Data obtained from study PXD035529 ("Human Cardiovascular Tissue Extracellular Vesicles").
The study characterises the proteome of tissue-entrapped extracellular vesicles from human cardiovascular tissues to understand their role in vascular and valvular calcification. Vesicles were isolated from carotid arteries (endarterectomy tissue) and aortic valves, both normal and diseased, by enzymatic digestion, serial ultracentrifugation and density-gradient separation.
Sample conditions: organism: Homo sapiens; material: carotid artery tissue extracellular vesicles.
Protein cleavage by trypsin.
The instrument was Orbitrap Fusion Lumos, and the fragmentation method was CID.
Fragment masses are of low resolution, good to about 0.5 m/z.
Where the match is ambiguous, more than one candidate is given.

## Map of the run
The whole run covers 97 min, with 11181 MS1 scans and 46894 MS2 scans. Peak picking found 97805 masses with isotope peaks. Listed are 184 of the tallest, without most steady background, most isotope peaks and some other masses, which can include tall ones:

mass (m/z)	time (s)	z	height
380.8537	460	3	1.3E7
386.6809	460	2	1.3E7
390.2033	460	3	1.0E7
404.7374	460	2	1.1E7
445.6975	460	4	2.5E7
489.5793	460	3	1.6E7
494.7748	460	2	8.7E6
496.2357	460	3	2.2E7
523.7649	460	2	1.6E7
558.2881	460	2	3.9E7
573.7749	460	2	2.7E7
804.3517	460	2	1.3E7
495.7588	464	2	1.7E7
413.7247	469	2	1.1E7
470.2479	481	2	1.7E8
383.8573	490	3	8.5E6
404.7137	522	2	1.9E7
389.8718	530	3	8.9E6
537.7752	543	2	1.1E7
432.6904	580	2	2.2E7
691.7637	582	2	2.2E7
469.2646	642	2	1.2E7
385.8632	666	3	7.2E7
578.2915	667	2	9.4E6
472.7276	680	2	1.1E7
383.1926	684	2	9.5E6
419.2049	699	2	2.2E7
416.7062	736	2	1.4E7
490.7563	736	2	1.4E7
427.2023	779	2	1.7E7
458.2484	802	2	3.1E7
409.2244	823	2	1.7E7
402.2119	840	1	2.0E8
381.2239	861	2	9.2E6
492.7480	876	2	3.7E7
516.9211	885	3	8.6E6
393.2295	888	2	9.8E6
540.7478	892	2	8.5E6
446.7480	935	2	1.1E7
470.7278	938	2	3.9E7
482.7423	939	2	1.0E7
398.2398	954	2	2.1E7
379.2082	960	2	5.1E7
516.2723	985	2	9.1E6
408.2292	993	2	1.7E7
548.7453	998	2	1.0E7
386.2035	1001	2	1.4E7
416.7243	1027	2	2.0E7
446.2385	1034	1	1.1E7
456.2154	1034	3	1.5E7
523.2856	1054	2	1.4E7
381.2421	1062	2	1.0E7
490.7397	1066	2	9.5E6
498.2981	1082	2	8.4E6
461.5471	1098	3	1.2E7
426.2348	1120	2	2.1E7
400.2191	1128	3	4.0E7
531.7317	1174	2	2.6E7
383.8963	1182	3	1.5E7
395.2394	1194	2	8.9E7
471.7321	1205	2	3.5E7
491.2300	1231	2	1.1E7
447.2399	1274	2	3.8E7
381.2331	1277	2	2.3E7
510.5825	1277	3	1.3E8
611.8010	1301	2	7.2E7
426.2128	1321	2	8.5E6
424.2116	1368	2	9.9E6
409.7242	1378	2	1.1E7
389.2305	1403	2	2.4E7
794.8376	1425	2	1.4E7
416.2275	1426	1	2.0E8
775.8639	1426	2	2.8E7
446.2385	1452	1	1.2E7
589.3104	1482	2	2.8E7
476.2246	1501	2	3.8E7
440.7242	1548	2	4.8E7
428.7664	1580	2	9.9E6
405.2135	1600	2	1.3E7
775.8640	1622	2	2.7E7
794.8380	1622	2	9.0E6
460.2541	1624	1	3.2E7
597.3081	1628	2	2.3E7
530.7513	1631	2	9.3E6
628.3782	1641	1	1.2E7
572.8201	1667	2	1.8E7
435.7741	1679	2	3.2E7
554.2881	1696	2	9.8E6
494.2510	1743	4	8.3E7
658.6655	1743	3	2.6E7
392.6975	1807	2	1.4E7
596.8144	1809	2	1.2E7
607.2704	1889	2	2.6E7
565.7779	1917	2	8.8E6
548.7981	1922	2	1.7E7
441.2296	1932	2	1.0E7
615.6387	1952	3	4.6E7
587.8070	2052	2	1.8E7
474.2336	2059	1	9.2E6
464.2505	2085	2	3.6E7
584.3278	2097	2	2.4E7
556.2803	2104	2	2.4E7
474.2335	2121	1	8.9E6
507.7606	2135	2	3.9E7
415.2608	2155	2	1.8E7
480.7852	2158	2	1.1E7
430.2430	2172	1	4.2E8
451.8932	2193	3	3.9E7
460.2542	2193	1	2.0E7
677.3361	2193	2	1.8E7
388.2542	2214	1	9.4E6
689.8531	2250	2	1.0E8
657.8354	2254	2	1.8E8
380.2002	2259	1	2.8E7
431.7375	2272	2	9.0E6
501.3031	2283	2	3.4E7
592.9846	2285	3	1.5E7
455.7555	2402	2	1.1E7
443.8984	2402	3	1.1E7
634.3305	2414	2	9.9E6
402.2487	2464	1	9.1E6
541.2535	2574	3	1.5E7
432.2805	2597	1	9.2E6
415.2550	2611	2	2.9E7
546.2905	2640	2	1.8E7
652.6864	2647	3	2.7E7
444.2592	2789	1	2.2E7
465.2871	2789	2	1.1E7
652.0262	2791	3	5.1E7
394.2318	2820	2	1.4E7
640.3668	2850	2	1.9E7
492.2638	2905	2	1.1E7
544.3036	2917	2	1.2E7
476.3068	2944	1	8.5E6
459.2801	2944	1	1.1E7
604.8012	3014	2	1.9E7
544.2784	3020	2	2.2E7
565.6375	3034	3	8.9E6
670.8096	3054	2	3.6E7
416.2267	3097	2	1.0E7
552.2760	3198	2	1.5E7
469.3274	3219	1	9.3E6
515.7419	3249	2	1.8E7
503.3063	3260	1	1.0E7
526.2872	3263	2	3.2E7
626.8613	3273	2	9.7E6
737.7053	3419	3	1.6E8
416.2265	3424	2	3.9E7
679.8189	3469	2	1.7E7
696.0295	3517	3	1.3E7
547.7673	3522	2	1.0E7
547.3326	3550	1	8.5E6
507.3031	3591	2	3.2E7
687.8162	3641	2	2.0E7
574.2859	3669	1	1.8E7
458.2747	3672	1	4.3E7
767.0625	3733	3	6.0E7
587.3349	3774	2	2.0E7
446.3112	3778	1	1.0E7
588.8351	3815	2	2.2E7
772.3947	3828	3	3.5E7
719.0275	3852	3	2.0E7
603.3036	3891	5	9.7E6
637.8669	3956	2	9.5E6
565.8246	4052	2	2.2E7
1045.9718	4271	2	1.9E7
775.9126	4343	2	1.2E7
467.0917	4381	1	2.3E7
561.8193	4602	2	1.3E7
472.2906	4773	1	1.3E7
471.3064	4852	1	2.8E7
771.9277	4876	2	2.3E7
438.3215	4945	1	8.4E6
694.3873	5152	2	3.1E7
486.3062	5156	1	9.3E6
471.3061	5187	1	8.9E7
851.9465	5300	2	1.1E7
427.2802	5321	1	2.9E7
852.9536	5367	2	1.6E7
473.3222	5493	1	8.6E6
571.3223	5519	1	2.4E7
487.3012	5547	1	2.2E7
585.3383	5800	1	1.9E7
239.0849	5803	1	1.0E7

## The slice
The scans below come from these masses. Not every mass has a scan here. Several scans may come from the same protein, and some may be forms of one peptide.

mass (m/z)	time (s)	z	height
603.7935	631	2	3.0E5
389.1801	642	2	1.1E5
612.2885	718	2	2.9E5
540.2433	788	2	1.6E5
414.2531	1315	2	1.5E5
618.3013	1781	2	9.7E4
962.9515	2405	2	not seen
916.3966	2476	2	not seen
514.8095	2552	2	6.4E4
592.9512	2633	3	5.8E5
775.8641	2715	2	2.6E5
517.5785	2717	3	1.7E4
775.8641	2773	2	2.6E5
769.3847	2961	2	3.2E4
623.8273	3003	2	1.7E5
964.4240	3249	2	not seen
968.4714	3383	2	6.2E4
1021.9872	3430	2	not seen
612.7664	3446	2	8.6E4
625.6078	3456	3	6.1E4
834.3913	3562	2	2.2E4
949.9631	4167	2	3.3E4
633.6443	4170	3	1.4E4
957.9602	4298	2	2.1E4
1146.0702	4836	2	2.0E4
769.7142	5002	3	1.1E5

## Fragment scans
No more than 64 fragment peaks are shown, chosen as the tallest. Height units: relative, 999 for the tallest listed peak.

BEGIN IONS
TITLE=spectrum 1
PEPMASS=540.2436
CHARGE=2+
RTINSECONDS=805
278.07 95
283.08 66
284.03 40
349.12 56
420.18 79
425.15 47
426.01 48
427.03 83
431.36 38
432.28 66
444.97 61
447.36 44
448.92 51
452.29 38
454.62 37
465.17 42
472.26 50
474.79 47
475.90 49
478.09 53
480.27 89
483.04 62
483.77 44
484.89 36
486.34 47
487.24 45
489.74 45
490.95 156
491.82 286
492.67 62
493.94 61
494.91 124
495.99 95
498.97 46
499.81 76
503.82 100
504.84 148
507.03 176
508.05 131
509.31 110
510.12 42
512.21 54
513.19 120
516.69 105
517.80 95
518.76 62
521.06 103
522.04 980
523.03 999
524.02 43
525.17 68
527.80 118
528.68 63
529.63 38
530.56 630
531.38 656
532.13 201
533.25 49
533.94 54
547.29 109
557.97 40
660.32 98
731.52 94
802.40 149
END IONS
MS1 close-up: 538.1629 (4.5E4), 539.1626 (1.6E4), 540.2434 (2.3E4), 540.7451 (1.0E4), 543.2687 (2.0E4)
Top hit: NM[Dioxidation]AALDAADR 0.90
Labelled peaks: b2+ at 278.07, b3+ at 349.12, b4+ at 420.18, y4+ at 432.28, parent-H2O++ at 531.38, b5+ at 533.25, y5+ at 547.29, y6+ at 660.32, y8+ at 802.40

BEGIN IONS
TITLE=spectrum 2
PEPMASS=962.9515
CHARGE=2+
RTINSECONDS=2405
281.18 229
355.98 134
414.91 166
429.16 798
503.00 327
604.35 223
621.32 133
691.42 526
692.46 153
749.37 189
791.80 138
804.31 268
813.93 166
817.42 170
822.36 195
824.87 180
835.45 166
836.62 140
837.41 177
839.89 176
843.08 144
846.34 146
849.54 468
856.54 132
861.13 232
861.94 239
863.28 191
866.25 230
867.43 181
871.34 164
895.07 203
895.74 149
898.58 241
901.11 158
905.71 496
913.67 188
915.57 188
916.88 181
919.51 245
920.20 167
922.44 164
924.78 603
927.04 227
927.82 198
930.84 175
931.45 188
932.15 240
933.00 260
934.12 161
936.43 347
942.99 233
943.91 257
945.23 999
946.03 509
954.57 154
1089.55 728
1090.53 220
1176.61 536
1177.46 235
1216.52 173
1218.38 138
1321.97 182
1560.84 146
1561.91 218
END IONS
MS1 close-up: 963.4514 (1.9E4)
Top hit: DIQM[Dioxidation]TQSPSTLSASVGDR 0.35; alternatively none of these 0.65
Labelled peaks: y4-NH3+ at 429.16, y6+ at 604.35, b5+ at 621.32, y7+ at 691.42, y7+ isotope at 692.46, b6+ at 749.37, y8+ at 804.31, y9+ or y17++ at 905.71, b8-H2O+ at 915.57, y11+ at 1089.55, y11+ isotope at 1090.53, y12+ at 1176.61, y12+ isotope at 1177.46, b11-H2O+ at 1216.52, b15-H2O+ at 1560.84

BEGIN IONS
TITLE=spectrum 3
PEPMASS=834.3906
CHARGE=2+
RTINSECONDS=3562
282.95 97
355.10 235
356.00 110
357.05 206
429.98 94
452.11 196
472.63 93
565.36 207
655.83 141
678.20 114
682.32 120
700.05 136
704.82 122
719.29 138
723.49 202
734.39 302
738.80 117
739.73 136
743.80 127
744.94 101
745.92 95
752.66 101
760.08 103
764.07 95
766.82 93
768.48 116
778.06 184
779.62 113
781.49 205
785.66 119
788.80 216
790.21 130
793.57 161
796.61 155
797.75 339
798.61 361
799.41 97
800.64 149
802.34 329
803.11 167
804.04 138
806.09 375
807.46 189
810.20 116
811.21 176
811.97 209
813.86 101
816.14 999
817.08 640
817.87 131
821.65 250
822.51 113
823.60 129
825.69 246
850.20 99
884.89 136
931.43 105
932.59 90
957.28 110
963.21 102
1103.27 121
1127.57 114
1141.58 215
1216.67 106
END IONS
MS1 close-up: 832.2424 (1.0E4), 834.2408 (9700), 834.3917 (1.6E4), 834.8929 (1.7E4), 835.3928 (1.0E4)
Top hit: LSYYDGM[Dioxidation]IQLNYR 0.40; alternatively none of these 0.60
Labelled peaks: y3+ at 452.11, y4+ at 565.36, y11++ at 734.39, y12++ at 778.06, y6+ at 806.09, parent-H2O++ at 825.69, b8-H2O+ at 957.28, b9+ at 1103.27, y9+ at 1141.58, b10+ at 1216.67

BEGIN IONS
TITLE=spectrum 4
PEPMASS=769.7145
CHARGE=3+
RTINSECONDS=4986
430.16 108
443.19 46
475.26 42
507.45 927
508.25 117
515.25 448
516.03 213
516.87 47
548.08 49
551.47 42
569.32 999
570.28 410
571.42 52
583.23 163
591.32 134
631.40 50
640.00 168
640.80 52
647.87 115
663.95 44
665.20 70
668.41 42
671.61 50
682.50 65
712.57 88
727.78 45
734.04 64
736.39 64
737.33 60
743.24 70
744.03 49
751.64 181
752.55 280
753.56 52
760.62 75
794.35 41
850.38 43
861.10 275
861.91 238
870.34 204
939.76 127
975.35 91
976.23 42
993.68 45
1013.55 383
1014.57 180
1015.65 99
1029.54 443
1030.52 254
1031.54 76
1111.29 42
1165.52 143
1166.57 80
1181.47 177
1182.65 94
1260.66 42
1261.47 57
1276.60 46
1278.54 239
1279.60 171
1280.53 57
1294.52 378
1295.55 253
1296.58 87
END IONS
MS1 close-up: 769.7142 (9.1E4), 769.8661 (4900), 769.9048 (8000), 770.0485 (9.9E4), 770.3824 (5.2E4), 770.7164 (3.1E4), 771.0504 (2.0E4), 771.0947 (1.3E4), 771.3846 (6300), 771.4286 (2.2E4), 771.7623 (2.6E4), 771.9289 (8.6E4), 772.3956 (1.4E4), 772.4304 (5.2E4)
Top hit: GTEAAGAM[Dioxidation]FLEAIPM[Oxidation]SIPPEVK 0.35; alternatively none of these 0.65
Labelled peaks: b5+ at 430.16, y9++ at 507.45, y5+ at 569.32, y5+ isotope at 570.28, b12++ at 591.32, b13++ at 647.87, y12++ at 663.95, y6+ at 682.50, b9-H2O+ at 850.38, b17-H2O++ at 861.10, b17++ at 870.34, y17++ at 939.76, y18++ at 975.35, y9+ at 1013.55, y9+ isotope at 1014.57, b12+ at 1181.47, b12+ isotope at 1182.65, b13-H2O+ at 1276.60, b13+ at 1294.52, b13+ isotope at 1295.55

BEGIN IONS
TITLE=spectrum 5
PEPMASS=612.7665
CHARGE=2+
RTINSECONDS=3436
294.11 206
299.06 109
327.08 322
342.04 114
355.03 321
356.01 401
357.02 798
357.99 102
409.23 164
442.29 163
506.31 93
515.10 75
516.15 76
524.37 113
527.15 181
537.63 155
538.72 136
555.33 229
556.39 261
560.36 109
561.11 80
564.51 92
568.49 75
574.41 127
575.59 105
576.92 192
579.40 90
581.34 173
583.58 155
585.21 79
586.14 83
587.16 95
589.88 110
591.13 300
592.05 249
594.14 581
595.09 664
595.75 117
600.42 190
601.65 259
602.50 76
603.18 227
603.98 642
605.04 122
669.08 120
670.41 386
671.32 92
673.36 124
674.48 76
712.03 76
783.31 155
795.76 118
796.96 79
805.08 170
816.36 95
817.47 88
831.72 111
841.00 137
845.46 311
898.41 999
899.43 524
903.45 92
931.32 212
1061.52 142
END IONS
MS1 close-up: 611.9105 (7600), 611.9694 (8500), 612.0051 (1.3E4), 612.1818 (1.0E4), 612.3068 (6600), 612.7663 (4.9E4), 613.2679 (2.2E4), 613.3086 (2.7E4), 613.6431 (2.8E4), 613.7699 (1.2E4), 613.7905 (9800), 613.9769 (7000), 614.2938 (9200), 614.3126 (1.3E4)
Top hit: YM[Dioxidation]DINFDFK 0.85; alternatively none of these 0.15
Labelled peaks: y2+ at 294.11, a2+ at 299.06, b2+ at 327.08, y3+ at 409.23, b4+ at 555.33, y4+ at 556.39, parent-H2O++ at 603.98, y5+ at 670.41, y5+ isotope at 671.32, y6+ at 783.31, b6+ at 816.36, y7+ at 898.41, y7+ isotope at 899.43, b7+ at 931.32, y8+ at 1061.52

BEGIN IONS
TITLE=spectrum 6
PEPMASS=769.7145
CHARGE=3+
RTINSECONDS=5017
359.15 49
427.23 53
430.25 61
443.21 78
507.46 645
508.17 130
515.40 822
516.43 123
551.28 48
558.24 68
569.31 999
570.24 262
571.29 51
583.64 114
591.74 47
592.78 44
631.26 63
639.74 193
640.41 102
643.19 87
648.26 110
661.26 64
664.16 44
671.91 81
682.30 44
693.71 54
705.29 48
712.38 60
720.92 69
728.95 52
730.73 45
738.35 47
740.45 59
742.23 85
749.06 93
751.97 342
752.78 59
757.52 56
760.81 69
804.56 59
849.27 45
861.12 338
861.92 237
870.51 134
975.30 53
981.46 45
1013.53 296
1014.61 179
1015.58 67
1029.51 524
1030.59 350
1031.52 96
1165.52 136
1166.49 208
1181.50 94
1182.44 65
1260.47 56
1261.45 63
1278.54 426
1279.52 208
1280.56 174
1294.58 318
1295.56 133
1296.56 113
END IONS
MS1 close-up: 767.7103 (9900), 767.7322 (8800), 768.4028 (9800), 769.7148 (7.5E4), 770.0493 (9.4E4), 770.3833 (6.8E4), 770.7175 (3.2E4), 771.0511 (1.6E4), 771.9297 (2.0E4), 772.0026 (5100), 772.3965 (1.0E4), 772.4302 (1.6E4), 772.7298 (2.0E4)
Top hit: GTEAAGAM[Dioxidation]FLEAIPM[Oxidation]SIPPEVK 0.35; alternatively none of these 0.65
Labelled peaks: b4+ at 359.15, b5+ at 430.25, y9++ at 507.46, y5-H2O+ at 551.28, b7+ at 558.24, y5+ at 569.31, y5+ isotope at 570.24, b13++ at 648.26, y6+ at 682.30, b15-H2O++ at 760.81, b17-H2O++ at 861.12, y18++ at 975.30, b10+ at 981.46, y9+ at 1013.53, y9+ isotope at 1014.61, b12+ at 1181.50, b12+ isotope at 1182.44, b13+ at 1294.58, b13+ isotope at 1295.56

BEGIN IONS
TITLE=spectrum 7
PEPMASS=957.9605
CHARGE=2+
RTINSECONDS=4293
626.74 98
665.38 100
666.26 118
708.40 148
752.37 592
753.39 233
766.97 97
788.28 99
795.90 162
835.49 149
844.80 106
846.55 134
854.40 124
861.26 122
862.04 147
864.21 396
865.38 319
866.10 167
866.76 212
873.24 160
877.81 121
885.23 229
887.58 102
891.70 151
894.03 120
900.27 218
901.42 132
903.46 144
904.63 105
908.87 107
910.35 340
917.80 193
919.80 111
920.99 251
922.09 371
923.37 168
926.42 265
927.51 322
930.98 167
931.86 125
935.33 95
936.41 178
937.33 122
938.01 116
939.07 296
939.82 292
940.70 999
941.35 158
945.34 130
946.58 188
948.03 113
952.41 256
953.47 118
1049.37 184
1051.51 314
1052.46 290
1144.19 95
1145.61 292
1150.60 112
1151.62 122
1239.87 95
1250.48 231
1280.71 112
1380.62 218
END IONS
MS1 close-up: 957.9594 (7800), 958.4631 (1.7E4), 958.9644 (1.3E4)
Top hit: DQGSFTEVVSISNLGM[Dioxidation]AK 0.35; alternatively none of these 0.65
Labelled peaks: y6+ at 665.38, y7+ at 752.37, y7+ isotope at 753.39, b8+ at 864.21, b9-H2O+ at 945.34, y9+ at 952.41, y9+ isotope at 953.47, y10+ at 1051.51, y11+ at 1150.60, b12+ at 1250.48, y13+ at 1380.62

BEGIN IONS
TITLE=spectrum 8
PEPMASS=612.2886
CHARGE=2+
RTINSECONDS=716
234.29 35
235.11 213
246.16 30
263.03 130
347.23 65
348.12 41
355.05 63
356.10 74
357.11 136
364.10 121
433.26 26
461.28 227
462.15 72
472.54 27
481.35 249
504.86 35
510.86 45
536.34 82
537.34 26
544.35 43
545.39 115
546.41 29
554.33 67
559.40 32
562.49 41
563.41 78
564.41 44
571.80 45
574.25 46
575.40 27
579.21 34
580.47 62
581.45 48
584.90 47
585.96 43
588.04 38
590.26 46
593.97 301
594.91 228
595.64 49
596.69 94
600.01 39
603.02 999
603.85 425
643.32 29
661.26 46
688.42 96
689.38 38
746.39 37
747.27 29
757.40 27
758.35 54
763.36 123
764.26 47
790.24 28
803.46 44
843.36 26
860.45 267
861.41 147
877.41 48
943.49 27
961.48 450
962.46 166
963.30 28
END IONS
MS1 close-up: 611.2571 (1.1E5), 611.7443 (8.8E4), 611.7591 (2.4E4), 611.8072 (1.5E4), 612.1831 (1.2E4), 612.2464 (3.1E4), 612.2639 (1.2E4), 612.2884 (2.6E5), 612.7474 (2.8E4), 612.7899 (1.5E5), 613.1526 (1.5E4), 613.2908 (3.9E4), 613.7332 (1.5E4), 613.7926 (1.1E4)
Top hit: M[Dioxidation]VTGDNINTAR 0.85; alternatively none of these 0.15
Labelled peaks: a2+ at 235.11, y2+ at 246.16, b2+ at 263.03, y3+ at 347.23, b3+ at 364.10, y4+ at 461.28, y4+ isotope at 462.15, y9++ at 481.35, b5+ at 536.34, b5+ isotope at 537.34, parent-H2O++ at 603.02, y6+ at 688.42, y6+ isotope at 689.38, b7-NH3+ at 746.39, b7+ at 763.36, b7+ isotope at 764.26, y7+ at 803.46, y8+ at 860.45, y8+ isotope at 861.41, b8+ at 877.41, y9-H2O+ at 943.49, y9+ at 961.48, y9+ isotope at 962.46

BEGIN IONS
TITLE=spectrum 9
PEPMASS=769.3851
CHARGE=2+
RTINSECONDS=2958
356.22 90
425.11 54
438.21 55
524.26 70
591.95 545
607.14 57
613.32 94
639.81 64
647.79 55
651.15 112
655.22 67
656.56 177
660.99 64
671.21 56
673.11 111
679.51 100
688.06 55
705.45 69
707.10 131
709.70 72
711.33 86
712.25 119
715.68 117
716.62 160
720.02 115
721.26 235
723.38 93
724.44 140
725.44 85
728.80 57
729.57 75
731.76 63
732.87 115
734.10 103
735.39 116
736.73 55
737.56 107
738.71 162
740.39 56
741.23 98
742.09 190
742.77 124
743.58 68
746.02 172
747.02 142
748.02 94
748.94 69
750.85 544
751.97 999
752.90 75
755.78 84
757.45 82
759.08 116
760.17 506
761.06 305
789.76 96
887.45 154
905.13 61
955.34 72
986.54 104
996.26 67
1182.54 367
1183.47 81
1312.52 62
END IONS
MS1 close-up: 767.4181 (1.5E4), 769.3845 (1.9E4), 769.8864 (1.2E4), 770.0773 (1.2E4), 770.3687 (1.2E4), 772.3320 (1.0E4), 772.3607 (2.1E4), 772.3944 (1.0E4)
Top hit: LLEPVVSM[Oxidation]SDM[Dioxidation]LR 0.35; alternatively none of these 0.65
Labelled peaks: b3+ at 356.22, a5+ at 524.26, y10++ at 591.95, y11++ at 656.56, b7+ at 738.71, parent-H2O++ at 760.17, y7+ at 887.45, y8+ at 986.54, y10+ at 1182.54, y10+ isotope at 1183.47

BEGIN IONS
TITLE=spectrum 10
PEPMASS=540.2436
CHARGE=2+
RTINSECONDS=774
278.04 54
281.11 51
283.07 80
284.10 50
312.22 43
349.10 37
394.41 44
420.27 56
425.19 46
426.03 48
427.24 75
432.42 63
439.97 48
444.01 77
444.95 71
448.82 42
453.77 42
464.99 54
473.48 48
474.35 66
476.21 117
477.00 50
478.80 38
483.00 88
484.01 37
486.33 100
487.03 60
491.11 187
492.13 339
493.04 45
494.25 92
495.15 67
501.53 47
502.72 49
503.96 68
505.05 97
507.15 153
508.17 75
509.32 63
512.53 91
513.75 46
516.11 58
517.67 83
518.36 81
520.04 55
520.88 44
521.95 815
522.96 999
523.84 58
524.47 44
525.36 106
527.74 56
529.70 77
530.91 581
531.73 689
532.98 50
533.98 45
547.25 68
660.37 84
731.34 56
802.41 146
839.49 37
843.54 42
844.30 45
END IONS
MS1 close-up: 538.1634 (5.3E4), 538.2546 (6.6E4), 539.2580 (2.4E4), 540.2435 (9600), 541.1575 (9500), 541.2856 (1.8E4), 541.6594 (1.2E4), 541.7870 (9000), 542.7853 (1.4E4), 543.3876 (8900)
Same precursor as scan 1. The peaks in common include that scan's b2+, b3+, b4+, y5+, y6+ and y8+.
Top hit: NM[Dioxidation]AALDAADR 0.90
Labelled peaks: b2+ at 278.04, b3+ at 349.10, b4+ at 420.27, parent-H2O++ at 531.73, y5+ at 547.25, y6+ at 660.37, y7+ at 731.34, y8+ at 802.41

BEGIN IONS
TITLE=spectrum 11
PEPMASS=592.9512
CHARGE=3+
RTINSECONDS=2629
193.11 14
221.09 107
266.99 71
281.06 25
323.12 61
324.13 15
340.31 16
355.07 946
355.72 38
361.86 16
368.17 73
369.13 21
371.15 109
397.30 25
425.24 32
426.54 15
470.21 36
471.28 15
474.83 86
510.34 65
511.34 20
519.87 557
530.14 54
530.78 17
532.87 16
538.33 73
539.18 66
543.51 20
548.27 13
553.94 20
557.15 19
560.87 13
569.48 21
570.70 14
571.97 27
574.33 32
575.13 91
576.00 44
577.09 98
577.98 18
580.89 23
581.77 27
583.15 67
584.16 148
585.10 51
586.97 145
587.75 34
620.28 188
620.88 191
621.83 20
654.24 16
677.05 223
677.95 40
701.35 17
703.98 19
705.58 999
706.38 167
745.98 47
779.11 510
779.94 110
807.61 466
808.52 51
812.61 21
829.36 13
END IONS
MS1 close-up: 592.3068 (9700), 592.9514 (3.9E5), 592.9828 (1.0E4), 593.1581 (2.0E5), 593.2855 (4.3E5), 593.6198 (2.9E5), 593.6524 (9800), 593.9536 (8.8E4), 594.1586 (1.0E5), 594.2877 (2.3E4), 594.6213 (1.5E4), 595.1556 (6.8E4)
Top hit: YGFGLM[Dioxidation]QPEHDVPVR 0.90
Labelled peaks: b2+ at 221.09, b3+ at 368.17, b3+ isotope at 369.13, y3+ at 371.15, b4+ at 425.24, y4+ at 470.21, y4+ isotope at 471.28, y8++ at 474.83, y13+++ at 519.87, b5+ at 538.33, parent-H2O+++ at 586.97, y10++ at 620.28, y11++ at 677.05, y12++ at 705.58, y13++ at 779.11, y14++ at 807.61

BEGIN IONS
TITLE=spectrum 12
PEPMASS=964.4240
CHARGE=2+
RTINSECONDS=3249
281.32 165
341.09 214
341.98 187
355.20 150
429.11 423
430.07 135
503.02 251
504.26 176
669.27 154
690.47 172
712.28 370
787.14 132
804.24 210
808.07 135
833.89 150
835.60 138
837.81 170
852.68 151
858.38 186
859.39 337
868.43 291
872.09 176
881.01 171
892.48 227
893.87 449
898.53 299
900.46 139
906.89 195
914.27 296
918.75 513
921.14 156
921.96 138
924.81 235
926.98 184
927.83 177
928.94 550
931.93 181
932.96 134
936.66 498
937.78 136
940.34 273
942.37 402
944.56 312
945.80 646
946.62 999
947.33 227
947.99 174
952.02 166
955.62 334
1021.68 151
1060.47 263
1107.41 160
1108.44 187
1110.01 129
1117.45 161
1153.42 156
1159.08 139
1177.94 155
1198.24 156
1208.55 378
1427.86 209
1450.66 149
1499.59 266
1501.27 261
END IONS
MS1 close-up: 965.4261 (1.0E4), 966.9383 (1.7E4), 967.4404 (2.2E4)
Top hit: AGSNVM[Dioxidation]QTFTFYASEDK 0.90
Labelled peaks: b5+ at 429.11, b5+ isotope at 430.07, y6+ at 712.28, b8-NH3+ at 804.24, y7+ at 859.39, y15++ at 900.46, y16++ at 928.94, a9+ at 940.34, parent-H2O++ at 955.62, y9+ at 1107.41, y10+ at 1208.55, b13+ at 1450.66, y12+ at 1499.59

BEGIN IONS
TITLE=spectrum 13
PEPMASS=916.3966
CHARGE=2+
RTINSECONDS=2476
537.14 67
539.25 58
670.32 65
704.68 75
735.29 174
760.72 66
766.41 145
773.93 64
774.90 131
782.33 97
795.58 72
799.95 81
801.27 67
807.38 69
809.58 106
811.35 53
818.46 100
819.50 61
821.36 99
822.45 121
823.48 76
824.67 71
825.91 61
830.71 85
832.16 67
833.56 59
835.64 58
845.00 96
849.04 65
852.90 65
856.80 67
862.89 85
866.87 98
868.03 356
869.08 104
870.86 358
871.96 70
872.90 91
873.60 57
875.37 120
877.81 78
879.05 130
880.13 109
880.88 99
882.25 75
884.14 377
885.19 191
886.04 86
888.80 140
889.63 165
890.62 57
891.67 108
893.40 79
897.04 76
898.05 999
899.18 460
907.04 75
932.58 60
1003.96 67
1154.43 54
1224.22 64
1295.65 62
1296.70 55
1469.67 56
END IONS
Top hit: no confident match

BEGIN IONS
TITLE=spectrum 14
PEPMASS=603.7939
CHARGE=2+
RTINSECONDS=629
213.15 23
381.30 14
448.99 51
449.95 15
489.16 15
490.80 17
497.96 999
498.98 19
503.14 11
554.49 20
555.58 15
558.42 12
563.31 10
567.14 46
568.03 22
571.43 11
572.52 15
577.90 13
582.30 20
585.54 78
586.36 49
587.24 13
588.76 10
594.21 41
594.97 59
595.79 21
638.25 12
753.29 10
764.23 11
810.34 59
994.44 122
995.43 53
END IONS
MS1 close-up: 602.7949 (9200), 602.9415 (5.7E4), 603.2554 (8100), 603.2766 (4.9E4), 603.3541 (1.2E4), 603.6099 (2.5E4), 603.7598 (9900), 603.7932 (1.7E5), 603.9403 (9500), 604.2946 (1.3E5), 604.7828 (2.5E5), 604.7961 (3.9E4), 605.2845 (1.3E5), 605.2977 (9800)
Top hit: VLPANSM[Dioxidation]AESR 0.85; alternatively none of these 0.15
Labelled peaks: b2+ at 213.15, y9++ at 497.96, parent-H2O++ at 594.97, y9+ at 994.44, y9+ isotope at 995.43

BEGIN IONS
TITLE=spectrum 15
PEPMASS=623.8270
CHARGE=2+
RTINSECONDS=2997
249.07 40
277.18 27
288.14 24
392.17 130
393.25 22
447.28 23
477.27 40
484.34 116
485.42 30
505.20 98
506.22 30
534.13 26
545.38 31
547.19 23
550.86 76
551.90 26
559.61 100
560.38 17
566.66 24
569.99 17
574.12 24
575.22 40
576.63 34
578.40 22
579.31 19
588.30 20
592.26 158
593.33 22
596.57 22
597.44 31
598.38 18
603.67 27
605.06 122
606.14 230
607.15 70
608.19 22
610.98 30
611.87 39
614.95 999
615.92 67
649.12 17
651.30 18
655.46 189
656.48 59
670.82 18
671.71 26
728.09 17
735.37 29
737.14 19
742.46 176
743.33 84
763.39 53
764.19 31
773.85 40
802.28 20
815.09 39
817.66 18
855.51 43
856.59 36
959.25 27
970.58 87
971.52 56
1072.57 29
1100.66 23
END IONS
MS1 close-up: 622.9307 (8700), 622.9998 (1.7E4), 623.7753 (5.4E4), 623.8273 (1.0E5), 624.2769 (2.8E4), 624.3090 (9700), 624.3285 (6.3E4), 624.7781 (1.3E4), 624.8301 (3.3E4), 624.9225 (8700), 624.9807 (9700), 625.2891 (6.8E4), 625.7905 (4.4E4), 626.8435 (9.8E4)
Top hit: M[Dioxidation]IDLSGNPVLR 0.90
Labelled peaks: a2+ at 249.07, b2+ at 277.18, y2+ at 288.14, b3+ at 392.17, b3+ isotope at 393.25, a4+ at 477.27, y4+ at 484.34, y4+ isotope at 485.42, b4+ at 505.20, b4+ isotope at 506.22, b5+ at 592.26, b5+ isotope at 593.33, parent-H2O++ at 614.95, y6+ at 655.46, y6+ isotope at 656.48, a7+ at 735.37, y7+ at 742.46, y7+ isotope at 743.33, b7+ at 763.39, b7+ isotope at 764.19, y8+ at 855.51, y9+ at 970.58, y9+ isotope at 971.52, b10+ at 1072.57

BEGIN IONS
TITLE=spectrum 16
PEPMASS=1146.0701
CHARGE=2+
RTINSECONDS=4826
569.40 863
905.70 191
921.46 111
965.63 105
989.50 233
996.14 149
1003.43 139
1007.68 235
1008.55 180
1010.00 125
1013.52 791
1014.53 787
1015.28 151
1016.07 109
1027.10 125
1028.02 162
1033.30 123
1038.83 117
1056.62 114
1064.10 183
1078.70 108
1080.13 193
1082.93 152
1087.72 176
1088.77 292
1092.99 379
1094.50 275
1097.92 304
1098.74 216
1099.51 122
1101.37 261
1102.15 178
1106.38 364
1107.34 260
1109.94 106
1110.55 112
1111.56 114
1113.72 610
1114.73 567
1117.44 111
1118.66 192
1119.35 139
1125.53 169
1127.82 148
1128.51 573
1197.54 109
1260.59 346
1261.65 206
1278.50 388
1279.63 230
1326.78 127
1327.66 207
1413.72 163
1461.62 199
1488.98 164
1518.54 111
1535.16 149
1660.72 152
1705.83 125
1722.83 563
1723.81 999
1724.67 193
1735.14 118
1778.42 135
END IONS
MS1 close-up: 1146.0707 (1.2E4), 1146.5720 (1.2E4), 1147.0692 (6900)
Top hit: GTEAAGAM[Oxidation]FLEAIPM[Oxidation]SIPPEVK 0.40; alternatively none of these 0.60
Labelled peaks: y5+ at 569.40, y9+ at 1013.52, b11+ at 1094.50, y11+ at 1197.54, b13-H2O+ at 1260.59, b13-H2O+ isotope at 1261.65, b13+ at 1278.50, b13+ isotope at 1279.63, y12+ at 1326.78, b17+ at 1722.83

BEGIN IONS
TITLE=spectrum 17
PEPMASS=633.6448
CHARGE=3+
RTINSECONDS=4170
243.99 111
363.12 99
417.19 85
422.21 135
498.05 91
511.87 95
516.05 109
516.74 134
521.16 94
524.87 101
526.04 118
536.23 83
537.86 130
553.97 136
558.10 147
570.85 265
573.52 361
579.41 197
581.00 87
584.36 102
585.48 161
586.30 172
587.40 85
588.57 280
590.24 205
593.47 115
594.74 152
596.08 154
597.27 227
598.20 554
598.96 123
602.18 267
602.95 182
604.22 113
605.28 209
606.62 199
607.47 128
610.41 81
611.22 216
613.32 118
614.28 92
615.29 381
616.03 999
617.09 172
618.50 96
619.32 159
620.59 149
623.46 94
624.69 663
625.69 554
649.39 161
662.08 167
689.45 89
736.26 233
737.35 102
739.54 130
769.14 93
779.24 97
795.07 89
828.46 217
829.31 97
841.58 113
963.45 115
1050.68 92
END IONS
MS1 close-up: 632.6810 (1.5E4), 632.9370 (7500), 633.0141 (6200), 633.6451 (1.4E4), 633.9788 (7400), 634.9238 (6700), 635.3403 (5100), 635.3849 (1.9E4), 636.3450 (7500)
Top hit: DQGSFTEVVSISNLGM[Oxidation]AK 0.90
Labelled peaks: b2+ at 243.99, y4+ at 422.21, b10++ at 526.04, b11-H2O++ at 573.52, y6+ at 649.39, y7+ at 736.26, y7+ isotope at 737.35, b14++ at 739.54, y16++ at 828.46, b16++ at 841.58, b9+ at 963.45

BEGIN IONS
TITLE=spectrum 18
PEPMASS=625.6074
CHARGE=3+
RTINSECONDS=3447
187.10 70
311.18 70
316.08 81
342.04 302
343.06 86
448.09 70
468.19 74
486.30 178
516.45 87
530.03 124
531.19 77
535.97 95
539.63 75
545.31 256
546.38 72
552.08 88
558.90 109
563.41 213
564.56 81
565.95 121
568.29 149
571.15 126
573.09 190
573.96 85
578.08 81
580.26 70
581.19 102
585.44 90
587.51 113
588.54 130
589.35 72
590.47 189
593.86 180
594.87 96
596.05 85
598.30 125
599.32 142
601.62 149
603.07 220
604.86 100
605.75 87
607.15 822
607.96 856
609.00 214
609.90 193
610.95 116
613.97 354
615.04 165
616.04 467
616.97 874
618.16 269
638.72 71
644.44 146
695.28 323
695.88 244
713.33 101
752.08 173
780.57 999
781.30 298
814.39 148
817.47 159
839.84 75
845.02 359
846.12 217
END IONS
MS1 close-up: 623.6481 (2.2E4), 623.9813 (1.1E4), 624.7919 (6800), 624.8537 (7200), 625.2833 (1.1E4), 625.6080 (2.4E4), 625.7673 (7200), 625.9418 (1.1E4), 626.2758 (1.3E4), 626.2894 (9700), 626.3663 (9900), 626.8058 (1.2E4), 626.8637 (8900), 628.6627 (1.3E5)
Top hit: DAEGLDEIDHAEM[Dioxidation]ELR 0.85; alternatively none of these 0.15
Labelled peaks: b2+ at 187.10, b3+ at 316.08, b5-H2O+ at 468.19, b5+ at 486.30, y4+ at 580.26, y11++ at 695.28, y12++ at 752.08, y13++ or y6+ at 780.57, y14++ at 845.02

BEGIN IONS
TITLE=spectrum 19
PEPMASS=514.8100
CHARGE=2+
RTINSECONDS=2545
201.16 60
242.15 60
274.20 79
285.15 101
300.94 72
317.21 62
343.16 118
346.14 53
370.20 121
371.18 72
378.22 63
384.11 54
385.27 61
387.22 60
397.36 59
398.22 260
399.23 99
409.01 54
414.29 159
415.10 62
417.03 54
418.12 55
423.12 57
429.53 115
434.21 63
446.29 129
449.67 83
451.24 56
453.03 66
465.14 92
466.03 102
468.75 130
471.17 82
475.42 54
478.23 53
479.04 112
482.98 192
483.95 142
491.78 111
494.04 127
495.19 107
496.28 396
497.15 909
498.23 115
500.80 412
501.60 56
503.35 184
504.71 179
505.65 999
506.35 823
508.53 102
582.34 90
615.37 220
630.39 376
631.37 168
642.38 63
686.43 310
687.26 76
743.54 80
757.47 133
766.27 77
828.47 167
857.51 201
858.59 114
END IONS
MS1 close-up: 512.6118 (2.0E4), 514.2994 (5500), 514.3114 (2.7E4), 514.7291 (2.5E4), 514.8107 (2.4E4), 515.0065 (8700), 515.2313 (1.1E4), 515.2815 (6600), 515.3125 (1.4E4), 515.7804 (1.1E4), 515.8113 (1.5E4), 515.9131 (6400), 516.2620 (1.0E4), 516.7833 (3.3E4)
Top hit: LSAAADLIVR 0.99
Labelled peaks: b2+ at 201.16, y2+ at 274.20, b4+ at 343.16, y3-NH3+ or y7-H2O++ at 370.20, y3+ at 387.22, b5+ at 414.29, b5+ isotope at 415.10, parent-H2O++ at 505.65, y5+ at 615.37, b7+ at 642.38, y6+ at 686.43, y6+ isotope at 687.26, y7+ at 757.47, y8+ at 828.47

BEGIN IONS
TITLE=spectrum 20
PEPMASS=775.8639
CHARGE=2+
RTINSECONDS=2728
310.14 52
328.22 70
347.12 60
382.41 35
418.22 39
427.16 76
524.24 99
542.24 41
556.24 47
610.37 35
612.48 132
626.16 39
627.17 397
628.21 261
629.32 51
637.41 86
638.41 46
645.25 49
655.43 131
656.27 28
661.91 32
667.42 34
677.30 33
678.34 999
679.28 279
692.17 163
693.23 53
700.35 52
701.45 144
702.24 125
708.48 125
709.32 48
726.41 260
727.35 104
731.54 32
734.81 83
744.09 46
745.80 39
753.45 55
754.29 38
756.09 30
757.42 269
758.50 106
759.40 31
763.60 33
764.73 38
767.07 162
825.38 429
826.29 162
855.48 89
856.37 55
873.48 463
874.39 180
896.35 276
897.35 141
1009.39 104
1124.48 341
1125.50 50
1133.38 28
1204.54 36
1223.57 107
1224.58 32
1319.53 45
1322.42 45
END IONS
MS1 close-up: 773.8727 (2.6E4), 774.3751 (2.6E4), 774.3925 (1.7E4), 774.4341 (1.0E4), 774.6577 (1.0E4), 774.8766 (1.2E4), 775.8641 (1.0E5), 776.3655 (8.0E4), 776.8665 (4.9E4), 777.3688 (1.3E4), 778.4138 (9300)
Top hit: EVVVDLAM[Oxidation]PM[Dioxidation]ADGR 0.90
Labelled peaks: b3-H2O+ at 310.14, b3+ at 328.22, y3+ at 347.12, y4+ at 418.22, b4+ at 427.16, b5-H2O+ at 524.24, b5+ at 542.24, y11++ at 612.48, b6-H2O+ at 637.41, b6+ at 655.43, b6+ isotope at 656.27, y12++ at 661.91, y6+ at 678.34, y6+ isotope at 679.28, b7-H2O+ at 708.48, b7-H2O+ isotope at 709.32, b7+ at 726.41, b7+ isotope at 727.35, parent-H2O++ at 767.07, y7+ at 825.38, y7+ isotope at 826.29, b8-H2O+ at 855.48, b8-H2O+ isotope at 856.37, b8+ at 873.48, b8+ isotope at 874.39, y8+ at 896.35, y8+ isotope at 897.35, y9+ at 1009.39, y10+ at 1124.48, y10+ isotope at 1125.50, b11+ at 1204.54, y11+ at 1223.57, y11+ isotope at 1224.58, b12+ at 1319.53

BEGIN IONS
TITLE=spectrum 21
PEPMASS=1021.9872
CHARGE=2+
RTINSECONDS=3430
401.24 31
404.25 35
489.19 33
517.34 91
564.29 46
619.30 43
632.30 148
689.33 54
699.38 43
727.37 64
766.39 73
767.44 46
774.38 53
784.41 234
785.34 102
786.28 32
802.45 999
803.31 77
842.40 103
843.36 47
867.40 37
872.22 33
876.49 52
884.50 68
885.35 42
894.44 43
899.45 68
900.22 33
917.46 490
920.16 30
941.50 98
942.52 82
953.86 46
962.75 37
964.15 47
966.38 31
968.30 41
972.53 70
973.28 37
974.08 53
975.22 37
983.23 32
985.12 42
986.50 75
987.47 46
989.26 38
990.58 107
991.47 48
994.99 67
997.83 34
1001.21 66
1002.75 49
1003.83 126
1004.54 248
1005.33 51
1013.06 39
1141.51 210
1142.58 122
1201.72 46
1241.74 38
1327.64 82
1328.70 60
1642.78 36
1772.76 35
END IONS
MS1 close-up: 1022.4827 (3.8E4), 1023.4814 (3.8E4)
Top hit: VSNTQDASVSIVDYYEPR 0.99
Labelled peaks: y3+ at 401.24, y4+ at 564.29, b7-NH3+ at 699.38, y5+ at 727.37, y6+ at 842.40, y6+ isotope at 843.36, b9-H2O+ at 884.50, y7+ at 941.50, parent-H2O++ at 1013.06, y9+ at 1141.51, y9+ isotope at 1142.58, b12+ at 1201.72, y11+ at 1327.64, y11+ isotope at 1328.70, b15+ at 1642.78

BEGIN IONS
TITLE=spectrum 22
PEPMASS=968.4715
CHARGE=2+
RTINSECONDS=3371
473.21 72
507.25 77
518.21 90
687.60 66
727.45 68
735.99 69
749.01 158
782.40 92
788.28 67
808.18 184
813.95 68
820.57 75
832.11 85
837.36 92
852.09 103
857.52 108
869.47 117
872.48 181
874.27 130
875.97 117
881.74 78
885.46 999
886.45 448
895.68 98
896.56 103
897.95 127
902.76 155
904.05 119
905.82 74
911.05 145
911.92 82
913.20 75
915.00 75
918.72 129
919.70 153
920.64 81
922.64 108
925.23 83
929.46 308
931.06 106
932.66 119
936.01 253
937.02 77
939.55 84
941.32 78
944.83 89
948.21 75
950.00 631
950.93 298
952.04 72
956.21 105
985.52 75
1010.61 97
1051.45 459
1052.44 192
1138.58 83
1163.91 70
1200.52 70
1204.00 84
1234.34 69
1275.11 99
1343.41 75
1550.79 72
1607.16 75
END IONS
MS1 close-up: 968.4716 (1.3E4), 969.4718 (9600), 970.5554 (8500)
Top hit: GLLSDSM[Dioxidation]TDVPVDTGVAAR 0.35; alternatively none of these 0.65
Labelled peaks: y5+ at 473.21, y8+ at 788.28, b8+ at 837.36, y9+ at 885.46, y9+ isotope at 886.45, y18-H2O++ at 931.06, b10+ at 1051.45, b10+ isotope at 1052.44, y12+ at 1200.52

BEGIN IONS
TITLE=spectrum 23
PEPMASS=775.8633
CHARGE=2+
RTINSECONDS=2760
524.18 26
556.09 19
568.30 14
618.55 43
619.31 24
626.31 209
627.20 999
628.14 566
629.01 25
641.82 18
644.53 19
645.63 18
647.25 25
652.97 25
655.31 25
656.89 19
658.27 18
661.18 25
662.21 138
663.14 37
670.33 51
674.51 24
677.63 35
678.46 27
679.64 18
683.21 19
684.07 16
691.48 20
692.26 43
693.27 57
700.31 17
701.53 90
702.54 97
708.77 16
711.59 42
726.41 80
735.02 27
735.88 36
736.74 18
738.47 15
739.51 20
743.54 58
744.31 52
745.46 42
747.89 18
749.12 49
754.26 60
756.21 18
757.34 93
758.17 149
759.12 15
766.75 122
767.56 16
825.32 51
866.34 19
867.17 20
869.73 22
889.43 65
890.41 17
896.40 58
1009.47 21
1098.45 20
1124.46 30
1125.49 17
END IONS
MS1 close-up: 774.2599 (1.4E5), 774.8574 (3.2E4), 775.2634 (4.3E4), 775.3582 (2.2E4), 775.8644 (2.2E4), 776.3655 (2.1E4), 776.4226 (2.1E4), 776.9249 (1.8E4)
Top hit: EVVVDLAM[Dioxidation]PM[Oxidation]ADGR 0.35; alternatively none of these 0.65
Labelled peaks: b5-H2O+ at 524.18, b6+ at 655.31, y6+ at 662.21, y6+ isotope at 663.14, y13-H2O++ at 702.54, b7+ at 726.41, parent-H2O++ at 766.75, y7+ at 825.32, b8+ at 889.43, b8+ isotope at 890.41, y8+ at 896.40, y9+ at 1009.47, y10+ at 1124.46, y10+ isotope at 1125.49

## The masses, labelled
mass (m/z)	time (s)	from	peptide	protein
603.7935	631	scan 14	VLPANSM[Dioxidation]AESR	ATP2B4
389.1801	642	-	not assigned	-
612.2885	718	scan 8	M[Dioxidation]VTGDNINTAR	ATP2B4 (or a close relative)
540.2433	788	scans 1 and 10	NM[Dioxidation]AALDAADR	CDIPT
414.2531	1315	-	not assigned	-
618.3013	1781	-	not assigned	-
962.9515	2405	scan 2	DIQM[Dioxidation]TQSPSTLSASVGDR (only a guess)	Immunoglobulin kappa light chain (P0DOX7) (or a close relative), if the peptide is right
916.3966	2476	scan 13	not assigned	-
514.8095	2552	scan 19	LSAAADLIVR	CNTN4
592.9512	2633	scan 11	YGFGLM[Dioxidation]QPEHDVPVR	PTGIS
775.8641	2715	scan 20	EVVVDLAM[Oxidation]PM[Dioxidation]ADGR	PTGIS
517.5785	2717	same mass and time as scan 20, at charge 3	EVVVDLAM[Oxidation]PM[Dioxidation]ADGR	PTGIS
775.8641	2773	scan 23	EVVVDLAM[Dioxidation]PM[Oxidation]ADGR (only a guess)	PTGIS, if the peptide is right
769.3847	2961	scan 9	LLEPVVSM[Oxidation]SDM[Dioxidation]LR (only a guess)	VPS4B, if the peptide is right
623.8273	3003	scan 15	M[Dioxidation]IDLSGNPVLR	CDIPT
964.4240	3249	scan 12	AGSNVM[Dioxidation]QTFTFYASEDK	BHMT
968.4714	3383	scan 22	GLLSDSM[Dioxidation]TDVPVDTGVAAR (only a guess)	TPD52L2, if the peptide is right
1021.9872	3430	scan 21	VSNTQDASVSIVDYYEPR	CD109
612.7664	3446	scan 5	YM[Dioxidation]DINFDFK	MYO1D (or a close relative)
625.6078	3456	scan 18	DAEGLDEIDHAEM[Dioxidation]ELR	ATP2B4
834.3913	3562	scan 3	LSYYDGM[Dioxidation]IQLNYR (only a guess)	IGF2R, if the peptide is right
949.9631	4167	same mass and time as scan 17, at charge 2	DQGSFTEVVSISNLGM[Oxidation]AK	IGF2R
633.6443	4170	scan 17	DQGSFTEVVSISNLGM[Oxidation]AK	IGF2R
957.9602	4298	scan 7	DQGSFTEVVSISNLGM[Dioxidation]AK (only a guess)	IGF2R, if the peptide is right
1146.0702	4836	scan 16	GTEAAGAM[Oxidation]FLEAIPM[Oxidation]SIPPEVK (only a guess)	SERPINA1, if the peptide is right
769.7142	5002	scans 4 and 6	GTEAAGAM[Dioxidation]FLEAIPM[Oxidation]SIPPEVK (only a guess)	SERPINA1, if the peptide is right

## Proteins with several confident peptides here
- Scans 1, 10 and 15: 2 peptides of CDP-diacylglycerol--inositol 3-phosphatidyltransferase (CDIPT, O14735). These scans cover residues 122-132 and 200-209 of its 213 residues.
- Scans 8, 14 and 18: 3 peptides of Plasma membrane calcium-transporting ATPase 4 (ATP2B4, P23634). These scans cover residues 8-18, 694-704 and 1072-1087 of its 1241 residues. 1 of the peptides could also come from a close relative.
- Scans 11 and 20: 2 peptides of Prostacyclin synthase (PTGIS, Q16647). These scans cover residues 360-373 and 481-495 of its 500 residues. Scan 23 may belong here too.